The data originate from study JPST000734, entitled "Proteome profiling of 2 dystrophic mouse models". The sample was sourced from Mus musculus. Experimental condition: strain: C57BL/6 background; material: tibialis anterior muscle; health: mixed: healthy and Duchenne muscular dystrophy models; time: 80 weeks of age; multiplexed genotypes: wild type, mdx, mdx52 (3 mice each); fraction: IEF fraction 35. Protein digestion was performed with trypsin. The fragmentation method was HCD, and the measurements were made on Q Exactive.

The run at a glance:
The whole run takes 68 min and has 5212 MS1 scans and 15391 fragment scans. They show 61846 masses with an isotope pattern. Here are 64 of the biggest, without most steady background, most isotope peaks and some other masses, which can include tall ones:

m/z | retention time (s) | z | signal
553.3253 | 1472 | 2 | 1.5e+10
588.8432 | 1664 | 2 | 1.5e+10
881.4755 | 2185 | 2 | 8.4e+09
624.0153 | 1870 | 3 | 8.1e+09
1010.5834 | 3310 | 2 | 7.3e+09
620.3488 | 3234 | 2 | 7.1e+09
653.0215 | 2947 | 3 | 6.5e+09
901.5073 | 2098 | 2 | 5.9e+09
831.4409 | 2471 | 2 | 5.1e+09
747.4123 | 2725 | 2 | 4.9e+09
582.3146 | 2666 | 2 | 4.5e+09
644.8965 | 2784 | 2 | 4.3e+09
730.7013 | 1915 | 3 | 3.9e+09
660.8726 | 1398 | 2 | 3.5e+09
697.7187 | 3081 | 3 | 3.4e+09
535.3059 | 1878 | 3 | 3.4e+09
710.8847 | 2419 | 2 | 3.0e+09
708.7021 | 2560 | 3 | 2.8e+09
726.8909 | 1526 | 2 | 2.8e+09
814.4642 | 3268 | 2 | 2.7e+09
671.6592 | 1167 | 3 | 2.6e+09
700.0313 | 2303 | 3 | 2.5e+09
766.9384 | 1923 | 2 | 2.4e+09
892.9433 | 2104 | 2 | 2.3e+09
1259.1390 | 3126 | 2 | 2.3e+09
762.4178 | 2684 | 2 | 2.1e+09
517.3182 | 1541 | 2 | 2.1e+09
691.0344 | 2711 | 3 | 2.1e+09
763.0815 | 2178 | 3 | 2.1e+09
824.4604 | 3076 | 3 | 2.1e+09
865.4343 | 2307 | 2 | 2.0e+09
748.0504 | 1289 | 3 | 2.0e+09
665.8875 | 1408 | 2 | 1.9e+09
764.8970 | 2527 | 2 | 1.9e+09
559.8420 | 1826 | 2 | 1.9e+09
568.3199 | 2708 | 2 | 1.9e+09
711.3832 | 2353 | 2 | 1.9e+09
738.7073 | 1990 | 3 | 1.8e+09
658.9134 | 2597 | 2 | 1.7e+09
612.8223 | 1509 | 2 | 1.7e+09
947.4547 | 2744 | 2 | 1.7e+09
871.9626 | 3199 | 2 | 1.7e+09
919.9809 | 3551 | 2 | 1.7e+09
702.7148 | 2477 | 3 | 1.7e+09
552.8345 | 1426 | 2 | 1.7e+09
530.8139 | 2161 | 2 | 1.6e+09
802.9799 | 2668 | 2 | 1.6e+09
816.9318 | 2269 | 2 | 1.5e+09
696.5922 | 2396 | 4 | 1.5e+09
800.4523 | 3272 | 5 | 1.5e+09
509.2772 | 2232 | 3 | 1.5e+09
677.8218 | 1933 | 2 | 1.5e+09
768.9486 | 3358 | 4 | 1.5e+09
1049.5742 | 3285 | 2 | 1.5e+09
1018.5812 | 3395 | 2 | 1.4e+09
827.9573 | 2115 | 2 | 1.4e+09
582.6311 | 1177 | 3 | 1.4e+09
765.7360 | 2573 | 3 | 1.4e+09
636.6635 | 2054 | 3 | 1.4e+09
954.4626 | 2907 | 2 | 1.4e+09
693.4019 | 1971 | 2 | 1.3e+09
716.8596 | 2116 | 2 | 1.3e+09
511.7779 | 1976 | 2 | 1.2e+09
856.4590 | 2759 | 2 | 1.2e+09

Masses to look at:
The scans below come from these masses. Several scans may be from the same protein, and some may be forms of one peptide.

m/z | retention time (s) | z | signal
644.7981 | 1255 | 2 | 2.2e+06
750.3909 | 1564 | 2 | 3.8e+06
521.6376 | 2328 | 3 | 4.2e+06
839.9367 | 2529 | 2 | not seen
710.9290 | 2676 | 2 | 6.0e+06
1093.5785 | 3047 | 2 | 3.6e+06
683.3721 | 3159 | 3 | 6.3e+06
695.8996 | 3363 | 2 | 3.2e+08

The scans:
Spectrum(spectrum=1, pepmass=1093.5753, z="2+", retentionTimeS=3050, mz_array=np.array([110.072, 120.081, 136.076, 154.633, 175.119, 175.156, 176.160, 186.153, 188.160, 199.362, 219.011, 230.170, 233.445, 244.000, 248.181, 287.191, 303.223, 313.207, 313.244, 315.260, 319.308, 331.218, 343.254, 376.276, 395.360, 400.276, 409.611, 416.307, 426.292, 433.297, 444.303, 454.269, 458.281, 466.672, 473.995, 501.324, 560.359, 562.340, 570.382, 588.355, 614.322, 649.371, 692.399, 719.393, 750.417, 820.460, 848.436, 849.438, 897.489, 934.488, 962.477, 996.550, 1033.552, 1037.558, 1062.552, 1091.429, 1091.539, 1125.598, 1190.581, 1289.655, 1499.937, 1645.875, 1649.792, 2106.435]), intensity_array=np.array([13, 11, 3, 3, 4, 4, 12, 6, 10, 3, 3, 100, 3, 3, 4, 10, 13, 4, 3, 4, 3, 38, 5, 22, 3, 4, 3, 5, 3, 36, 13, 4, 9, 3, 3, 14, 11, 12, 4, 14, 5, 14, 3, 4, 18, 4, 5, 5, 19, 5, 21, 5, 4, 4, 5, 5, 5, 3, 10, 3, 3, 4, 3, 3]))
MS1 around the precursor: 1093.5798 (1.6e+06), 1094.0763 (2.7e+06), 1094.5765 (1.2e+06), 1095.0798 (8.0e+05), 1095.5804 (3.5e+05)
Peak identities: 120.08 immonium F | 230.17 whole tag | 303.22 a1 | 331.22 b1 | 376.28 y1 | 416.31 a2 | 426.29 b2-H2O | 433.30 y2 | 444.30 b2 | 501.32 b3 | 560.36 a4 | 562.34 y3 | 588.36 b4 | 649.37 y4 | 719.39 b5 | 750.42 y5 | 848.44 b6 | 849.44 b6 M+1 | 897.49 y6 | 934.49 a7 | 962.48 b7 | 996.55 y7 | 1125.60 y8 | 1190.58 b9 | 1289.66 b10
Ranking:
* [TMT6plex]-TIGSMENVEVFTSEGK[TMT6plex], probability 99%
From: Histone-lysine N-methyltransferase Smyd1 (Smyd1, P97443)

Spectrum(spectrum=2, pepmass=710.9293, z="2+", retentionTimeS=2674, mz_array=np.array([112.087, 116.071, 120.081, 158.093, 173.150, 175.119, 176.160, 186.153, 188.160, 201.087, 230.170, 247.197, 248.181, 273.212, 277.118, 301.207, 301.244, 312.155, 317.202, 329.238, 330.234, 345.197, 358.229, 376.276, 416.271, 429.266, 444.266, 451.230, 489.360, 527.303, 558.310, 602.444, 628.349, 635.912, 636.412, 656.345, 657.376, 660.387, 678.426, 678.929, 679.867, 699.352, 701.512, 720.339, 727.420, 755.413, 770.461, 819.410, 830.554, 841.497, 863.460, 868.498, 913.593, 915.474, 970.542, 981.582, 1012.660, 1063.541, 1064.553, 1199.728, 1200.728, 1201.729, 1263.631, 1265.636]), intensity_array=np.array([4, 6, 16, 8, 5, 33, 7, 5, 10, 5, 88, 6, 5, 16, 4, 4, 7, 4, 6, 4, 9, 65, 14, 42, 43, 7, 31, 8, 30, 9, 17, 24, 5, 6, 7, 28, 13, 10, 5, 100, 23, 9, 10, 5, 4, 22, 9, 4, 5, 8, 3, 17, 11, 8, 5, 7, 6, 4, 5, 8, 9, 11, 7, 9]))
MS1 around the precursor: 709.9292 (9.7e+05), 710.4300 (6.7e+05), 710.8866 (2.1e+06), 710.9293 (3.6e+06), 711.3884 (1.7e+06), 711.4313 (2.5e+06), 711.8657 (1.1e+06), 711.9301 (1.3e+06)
Peak identities: 230.17 whole tag | 317.20 a1 | 345.20 b1 | 376.28 y1 | 416.27 a2 | 444.27 b2 | 489.36 y2 | 527.30 b3-CH4SO | 602.44 y3 | 656.35 b4-CH4SO | 678.93 parent-CH4SO(2+) | 701.51 y4 | 720.34 b4 | 755.41 b5-CH4SO | 819.41 b5 | 830.55 y5 | 868.50 b6-CH4SO | 913.59 y6-CH4SO | 981.58 b7-CH4SO | 1012.66 y7-CH4SO
Ranking:
* [TMT6plex]-DVM[Oxidation]EVILK[TMT6plex], probability 99%
From: L-2-hydroxyglutarate dehydrogenase, mitochondrial (L2hgdh, Q91YP0)

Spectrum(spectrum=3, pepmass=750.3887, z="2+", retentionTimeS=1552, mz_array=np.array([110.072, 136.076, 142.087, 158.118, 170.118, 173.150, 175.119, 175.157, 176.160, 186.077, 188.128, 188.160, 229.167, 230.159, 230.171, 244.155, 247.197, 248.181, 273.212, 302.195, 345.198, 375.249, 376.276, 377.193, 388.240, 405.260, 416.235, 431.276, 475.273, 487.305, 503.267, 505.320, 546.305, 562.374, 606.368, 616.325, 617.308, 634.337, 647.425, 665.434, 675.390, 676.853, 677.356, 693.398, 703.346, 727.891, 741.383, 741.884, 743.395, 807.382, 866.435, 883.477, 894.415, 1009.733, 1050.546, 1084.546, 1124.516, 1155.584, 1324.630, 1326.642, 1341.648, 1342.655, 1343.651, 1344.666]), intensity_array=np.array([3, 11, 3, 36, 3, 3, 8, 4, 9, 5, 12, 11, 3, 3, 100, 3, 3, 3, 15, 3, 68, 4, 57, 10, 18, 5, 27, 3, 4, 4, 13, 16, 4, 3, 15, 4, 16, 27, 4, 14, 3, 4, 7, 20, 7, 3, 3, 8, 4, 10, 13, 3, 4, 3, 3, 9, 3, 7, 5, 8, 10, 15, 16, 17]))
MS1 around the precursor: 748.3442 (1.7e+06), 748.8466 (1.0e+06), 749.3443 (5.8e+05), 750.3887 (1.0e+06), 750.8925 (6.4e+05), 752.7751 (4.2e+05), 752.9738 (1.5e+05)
Peak identities: 230.17 whole tag | 345.20 b1 | 376.28 y1 | 388.24 a2 | 416.24 b2 | 475.27 a3 | 487.31 y2-H2O | 503.27 b3 | 505.32 y2 | 606.37 y3 | 617.31 b4 | 675.39 y4-H2O | 693.40 y4 | 741.38 parent-H2O(2+) | 741.88 parent-NH3(2+) | 807.38 b5 | 866.44 y5-NH3 | 883.48 y5 | 894.42 b6 | 1084.55 y7 | 1124.52 b8 | 1155.58 y8
Ranking:
* [TMT6plex]-DASNW[Trp->Kynurenin]STEK[TMT6plex], probability 90%
From: Activator of 90 kDa heat shock protein ATPase homolog 1 (Ahsa1, Q8BK64)

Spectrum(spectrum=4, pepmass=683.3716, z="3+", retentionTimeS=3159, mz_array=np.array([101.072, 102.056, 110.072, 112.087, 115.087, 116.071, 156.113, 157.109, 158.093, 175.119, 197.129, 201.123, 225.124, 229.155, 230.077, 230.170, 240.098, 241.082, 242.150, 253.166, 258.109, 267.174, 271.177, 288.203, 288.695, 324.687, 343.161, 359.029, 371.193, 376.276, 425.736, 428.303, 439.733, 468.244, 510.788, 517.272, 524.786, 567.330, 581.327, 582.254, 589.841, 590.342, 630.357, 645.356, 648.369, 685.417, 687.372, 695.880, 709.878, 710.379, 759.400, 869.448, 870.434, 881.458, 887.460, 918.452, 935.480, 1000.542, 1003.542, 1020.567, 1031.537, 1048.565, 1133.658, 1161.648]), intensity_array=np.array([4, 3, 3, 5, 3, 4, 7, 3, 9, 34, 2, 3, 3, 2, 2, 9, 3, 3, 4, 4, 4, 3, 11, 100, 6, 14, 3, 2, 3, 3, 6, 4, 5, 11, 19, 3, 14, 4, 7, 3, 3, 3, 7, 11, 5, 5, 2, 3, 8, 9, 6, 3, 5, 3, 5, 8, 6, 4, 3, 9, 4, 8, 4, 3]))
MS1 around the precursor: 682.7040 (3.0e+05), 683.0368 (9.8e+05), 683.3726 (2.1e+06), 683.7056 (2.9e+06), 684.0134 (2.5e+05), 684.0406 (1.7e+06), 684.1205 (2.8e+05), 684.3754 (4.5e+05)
Peak identities: 101.07 immonium Q | 102.06 immonium E | 112.09 immonium R-NH3 | 157.11 y1-H2O | 158.09 y1-NH3 | 175.12 y1 | 230.08 int. ND | 230.17 whole tag | 240.10 int. QE-H2O | 242.15 int. IQ | 258.11 int. QE | 267.17 b2(2+) | 271.18 y2-NH3 | 288.20 y2 | 324.69 b3(2+) | 343.16 int. IND | 371.19 int. IQE | 439.73 b5(2+) | 468.24 b6(2+) | 517.27 y4 | 524.79 b7(2+) | 581.33 b8(2+) | 630.36 y5 | 645.36 b9(2+) | 648.37 b3 | 709.88 b10(2+) | 710.38 b10(2+) M+1 | 759.40 y6 | 869.45 y7-H2O | 870.43 y7-NH3 | 887.46 y7 | 918.45 b6-NH3 | 935.48 b6 | 1000.54 y8 | 1020.57 a7 | 1031.54 b7-NH3 | 1048.57 b7 | 1133.66 a8 | 1161.65 b8
Ranking:
* [TMT6plex]-FRDTEGLIQEINDLR, probability 99%
From: Liprin-beta-1 (Ppfibp1, Q8C8U0)

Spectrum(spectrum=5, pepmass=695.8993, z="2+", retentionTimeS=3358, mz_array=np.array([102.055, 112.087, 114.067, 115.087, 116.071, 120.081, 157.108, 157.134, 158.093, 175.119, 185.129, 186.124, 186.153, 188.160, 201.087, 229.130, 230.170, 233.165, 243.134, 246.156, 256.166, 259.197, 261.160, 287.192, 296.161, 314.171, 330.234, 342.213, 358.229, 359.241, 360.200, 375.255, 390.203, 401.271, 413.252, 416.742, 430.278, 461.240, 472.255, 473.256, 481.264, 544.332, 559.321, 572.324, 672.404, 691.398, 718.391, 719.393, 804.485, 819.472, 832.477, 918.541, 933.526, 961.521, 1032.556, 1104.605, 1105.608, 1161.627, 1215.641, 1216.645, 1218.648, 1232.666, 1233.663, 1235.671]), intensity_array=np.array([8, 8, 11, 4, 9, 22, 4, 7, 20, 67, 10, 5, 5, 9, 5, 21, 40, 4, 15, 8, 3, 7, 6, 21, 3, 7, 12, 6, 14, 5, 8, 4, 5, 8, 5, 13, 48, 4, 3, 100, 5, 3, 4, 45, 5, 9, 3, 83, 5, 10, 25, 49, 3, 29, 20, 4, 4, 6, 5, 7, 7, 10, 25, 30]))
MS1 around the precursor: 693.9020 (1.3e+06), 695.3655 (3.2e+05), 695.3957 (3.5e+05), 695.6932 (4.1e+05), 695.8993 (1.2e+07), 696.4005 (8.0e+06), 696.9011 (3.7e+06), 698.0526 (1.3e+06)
Peak identities: 102.06 immonium E | 112.09 immonium R-NH3 | 120.08 immonium F | 157.11 y1-H2O | 157.13 int. AL-CO | 158.09 y1-NH3 | 175.12 y1 | 185.13 int. AL | 201.09 int. EA | 229.13 y2-NH3 | 230.17 whole tag | 233.17 int. FL-CO | 243.13 int. LE | 246.16 y2 | 256.17 int. ALA | 259.20 a1 | 261.16 int. FL | 287.19 b1 | 296.16 int. LEA-H2O | 314.17 int. LEA | 330.23 a2 | 342.21 y3-NH3 | 358.23 b2 | 359.24 y3 | 390.20 int. FLE | 413.25 y4-NH3 | 430.28 y4 | 461.24 int. FLEA | 473.26 b3 | 544.33 a4 | 559.32 y5 | 572.32 b4 | 672.40 y6 | 691.40 a5 | 719.39 b5 | 804.49 a6 | 819.47 y7 | 832.48 b6 | 918.54 y8 | 933.53 a7 | 961.52 b7 | 1032.56 b8 | 1104.61 y10 | 1105.61 y10 M+1
Ranking:
* [TMT6plex]-GADVFLEALAR, probability 99%
From: Glycogen [starch] synthase, muscle (Gys1, Q9Z1E4)

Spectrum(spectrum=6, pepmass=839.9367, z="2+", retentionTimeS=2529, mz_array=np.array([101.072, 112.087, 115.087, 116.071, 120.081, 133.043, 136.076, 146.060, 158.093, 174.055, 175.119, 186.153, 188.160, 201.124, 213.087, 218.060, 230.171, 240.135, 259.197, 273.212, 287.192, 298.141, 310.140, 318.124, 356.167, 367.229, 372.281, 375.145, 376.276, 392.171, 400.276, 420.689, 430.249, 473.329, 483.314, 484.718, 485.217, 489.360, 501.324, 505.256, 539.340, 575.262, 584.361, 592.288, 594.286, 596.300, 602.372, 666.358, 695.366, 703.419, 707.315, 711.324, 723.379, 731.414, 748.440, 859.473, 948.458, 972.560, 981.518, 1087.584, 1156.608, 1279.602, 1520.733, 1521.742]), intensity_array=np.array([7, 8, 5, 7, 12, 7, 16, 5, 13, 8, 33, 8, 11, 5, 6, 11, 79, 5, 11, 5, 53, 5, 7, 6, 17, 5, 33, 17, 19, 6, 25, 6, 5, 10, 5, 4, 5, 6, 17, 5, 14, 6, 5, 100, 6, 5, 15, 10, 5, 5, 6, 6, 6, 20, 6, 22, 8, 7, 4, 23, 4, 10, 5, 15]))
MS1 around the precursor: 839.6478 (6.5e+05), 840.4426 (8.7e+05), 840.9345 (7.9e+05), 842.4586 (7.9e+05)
Peak identities: 101.07 immonium Q | 112.09 immonium R-NH3 | 133.04 immonium C(cam) | 158.09 y1-NH3 | 175.12 y1 | 201.12 int. SL | 218.06 int. GC[Carbamidomethyl] | 230.17 whole tag | 259.20 a1 | 287.19 b1 | 318.12 y2-NH3 | 372.28 a2 | 375.15 y3-NH3 | 392.17 y3 | 400.28 b2 | 473.33 a3 | 483.31 b3-H2O | 501.32 b3 | 505.26 y4 | 575.26 y5-NH3 | 584.36 b4-H2O | 592.29 y5 | 602.37 b4 | 703.42 a5 | 707.32 y6 | 731.41 b5 | 859.47 b6 | 948.46 y8 | 972.56 b7 | 1087.58 b8 | 1156.61 b9-H2O | 1279.60 y11
Ranking:
* [TMT6plex]-GITTEQLDSLGC[Carbamidomethyl]R, probability 99%
From: Queuine tRNA-ribosyltransferase catalytic subunit 1 (Qtrt1, Q9JMA2)

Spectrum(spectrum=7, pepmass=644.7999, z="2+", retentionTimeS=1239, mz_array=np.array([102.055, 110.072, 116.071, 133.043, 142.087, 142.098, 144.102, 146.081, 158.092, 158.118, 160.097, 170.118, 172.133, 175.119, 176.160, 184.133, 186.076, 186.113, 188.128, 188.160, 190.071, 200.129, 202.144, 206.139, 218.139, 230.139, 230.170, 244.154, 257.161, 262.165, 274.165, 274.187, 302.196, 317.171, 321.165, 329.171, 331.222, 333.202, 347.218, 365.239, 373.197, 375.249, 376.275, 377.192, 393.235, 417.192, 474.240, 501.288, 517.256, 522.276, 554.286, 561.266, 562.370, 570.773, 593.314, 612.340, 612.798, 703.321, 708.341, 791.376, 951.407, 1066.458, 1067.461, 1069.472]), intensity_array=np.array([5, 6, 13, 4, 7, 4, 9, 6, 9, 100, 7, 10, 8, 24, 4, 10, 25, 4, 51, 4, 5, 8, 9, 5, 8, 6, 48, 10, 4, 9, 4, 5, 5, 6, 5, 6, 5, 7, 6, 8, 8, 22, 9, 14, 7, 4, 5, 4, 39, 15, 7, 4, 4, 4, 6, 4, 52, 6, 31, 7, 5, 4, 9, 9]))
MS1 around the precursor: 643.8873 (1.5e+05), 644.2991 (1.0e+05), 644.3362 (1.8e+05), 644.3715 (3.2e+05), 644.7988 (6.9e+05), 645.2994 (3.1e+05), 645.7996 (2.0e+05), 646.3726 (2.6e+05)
Peak identities: 102.06 immonium E | 133.04 immonium C(cam) | 158.09 y1-NH3 | 175.12 y1 | 230.17 whole tag | 257.16 y2-NH3 | 274.19 y2 | 365.24 a1 | 393.24 b1 | 417.19 y3-NH3 | 517.26 y4-CH4SO | 522.28 b2 | 593.31 b3 | 612.80 parent-CH4SO(2+) | 703.32 y6-CH4SO | 708.34 b4 | 791.38 b5-CH4SO | 951.41 b6-CH4SO
Ranking:
* [TMT6plex]-YEADM[Oxidation]C[Carbamidomethyl]VR, probability 90%
From: 1-acyl-sn-glycerol-3-phosphate acyltransferase gamma (Agpat3, Q9D517)

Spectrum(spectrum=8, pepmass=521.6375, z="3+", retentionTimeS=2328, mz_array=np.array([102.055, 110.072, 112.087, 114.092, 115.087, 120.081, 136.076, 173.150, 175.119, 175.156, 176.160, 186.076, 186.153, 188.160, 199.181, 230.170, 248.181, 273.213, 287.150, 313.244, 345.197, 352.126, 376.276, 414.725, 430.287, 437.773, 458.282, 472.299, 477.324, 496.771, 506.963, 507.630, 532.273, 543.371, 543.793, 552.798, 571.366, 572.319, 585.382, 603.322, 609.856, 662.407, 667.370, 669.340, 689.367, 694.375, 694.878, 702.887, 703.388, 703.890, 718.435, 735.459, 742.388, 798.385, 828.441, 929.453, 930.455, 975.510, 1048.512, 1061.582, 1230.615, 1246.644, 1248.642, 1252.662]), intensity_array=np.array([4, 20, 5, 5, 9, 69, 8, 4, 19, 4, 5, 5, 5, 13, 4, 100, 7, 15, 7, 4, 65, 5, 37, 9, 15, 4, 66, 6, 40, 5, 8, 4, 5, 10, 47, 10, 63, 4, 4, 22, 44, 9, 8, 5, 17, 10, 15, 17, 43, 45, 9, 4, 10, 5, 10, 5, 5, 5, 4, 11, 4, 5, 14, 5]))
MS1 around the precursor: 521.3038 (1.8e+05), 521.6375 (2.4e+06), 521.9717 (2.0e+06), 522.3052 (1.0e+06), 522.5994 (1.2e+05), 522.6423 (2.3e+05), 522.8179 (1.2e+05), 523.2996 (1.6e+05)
Peak identities: 112.09 immonium R-NH3 | 120.08 immonium F | 230.17 whole tag | 345.20 b1 | 376.28 y1 | 414.73 y5-NH3(2+) | 430.29 a2 | 437.77 b5(2+) | 458.28 b2 | 477.32 y2 | 496.77 y6(2+) | 543.37 a3 | 543.79 b7(2+) | 571.37 b3 | 609.86 y8(2+) | 689.37 y4 | 718.44 b4 | 828.44 y5-NH3 | 975.51 y6-NH3
Ranking:
* [TMT6plex]-DLLFRD[Dehydrated]DTK[TMT6plex], probability 45%
* [TMT6plex]-DLLFRDD[Dehydrated]TK[TMT6plex], probability 45%
The peaks do not settle the modification site.
From: Serotransferrin (Tf, Q921I1)

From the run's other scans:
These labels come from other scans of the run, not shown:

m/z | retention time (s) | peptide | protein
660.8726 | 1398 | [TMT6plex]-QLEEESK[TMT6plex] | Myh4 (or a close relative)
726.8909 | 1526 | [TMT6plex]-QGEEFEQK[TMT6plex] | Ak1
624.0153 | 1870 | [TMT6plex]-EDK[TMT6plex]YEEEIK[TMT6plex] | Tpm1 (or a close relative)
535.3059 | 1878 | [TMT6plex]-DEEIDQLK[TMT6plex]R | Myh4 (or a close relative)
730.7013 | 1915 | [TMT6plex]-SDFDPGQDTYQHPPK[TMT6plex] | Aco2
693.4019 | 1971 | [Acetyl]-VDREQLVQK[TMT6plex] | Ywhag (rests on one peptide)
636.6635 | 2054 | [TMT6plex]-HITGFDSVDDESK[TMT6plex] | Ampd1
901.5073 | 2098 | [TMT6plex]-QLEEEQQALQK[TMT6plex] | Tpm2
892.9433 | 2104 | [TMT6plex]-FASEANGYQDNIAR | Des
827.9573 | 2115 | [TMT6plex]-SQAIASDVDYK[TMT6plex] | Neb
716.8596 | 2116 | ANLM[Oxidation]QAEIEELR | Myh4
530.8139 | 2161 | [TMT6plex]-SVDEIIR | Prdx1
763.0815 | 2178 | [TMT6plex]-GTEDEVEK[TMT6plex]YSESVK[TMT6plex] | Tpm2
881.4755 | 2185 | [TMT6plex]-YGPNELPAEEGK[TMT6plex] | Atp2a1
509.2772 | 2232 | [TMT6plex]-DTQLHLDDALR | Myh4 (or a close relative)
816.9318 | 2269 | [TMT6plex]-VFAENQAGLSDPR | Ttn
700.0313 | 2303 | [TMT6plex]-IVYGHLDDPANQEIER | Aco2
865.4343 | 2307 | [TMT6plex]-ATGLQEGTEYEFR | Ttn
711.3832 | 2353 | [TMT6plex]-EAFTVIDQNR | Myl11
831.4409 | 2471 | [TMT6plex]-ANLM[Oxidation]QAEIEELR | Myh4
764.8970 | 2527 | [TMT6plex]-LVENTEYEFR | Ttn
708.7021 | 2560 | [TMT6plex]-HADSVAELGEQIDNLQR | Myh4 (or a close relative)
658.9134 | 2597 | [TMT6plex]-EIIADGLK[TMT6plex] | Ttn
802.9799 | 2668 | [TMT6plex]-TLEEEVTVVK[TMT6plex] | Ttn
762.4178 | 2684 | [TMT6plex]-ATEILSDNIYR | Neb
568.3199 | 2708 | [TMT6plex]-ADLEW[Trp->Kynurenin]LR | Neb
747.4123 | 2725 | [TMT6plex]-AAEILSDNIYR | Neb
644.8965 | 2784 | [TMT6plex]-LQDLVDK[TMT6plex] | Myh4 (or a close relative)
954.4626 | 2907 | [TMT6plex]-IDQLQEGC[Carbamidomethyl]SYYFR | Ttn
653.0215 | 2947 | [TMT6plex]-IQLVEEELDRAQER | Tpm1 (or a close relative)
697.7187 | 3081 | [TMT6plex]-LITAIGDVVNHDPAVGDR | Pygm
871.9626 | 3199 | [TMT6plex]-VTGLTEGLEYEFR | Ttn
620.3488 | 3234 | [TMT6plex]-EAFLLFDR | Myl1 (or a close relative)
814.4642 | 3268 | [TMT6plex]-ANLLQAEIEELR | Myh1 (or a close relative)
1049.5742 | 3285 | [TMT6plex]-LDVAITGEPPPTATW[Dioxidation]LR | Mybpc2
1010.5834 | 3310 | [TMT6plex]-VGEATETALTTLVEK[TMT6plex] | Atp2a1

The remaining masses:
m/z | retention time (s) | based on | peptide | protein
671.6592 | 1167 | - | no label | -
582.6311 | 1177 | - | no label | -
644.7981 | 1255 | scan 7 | [TMT6plex]-YEADM[Oxidation]C[Carbamidomethyl]VR | Agpat3
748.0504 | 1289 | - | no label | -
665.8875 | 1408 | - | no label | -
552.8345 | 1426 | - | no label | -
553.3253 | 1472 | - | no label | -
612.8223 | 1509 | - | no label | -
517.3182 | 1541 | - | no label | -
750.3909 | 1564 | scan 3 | [TMT6plex]-DASNW[Trp->Kynurenin]STEK[TMT6plex] | Ahsa1
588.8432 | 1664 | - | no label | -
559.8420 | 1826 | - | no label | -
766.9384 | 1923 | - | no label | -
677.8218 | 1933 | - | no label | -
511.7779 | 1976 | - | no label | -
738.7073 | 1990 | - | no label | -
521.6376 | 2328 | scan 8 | [TMT6plex]-DLLFRD[Dehydrated]DTK[TMT6plex] (site uncertain) | Tf
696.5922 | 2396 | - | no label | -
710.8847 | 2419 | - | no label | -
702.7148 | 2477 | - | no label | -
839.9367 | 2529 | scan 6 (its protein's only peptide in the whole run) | [TMT6plex]-GITTEQLDSLGC[Carbamidomethyl]R | Qtrt1 (rests on one peptide)
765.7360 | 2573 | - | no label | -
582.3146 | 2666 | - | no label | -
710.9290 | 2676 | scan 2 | [TMT6plex]-DVM[Oxidation]EVILK[TMT6plex] | L2hgdh
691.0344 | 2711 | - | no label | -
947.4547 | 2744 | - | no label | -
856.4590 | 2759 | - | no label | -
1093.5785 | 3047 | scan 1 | [TMT6plex]-TIGSMENVEVFTSEGK[TMT6plex] | Smyd1
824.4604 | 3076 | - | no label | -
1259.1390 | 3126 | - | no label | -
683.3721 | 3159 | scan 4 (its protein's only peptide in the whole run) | [TMT6plex]-FRDTEGLIQEINDLR | Ppfibp1 (rests on one peptide)
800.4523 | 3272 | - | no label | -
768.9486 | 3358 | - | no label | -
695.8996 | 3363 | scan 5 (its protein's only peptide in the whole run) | [TMT6plex]-GADVFLEALAR | Gys1 (rests on one peptide)
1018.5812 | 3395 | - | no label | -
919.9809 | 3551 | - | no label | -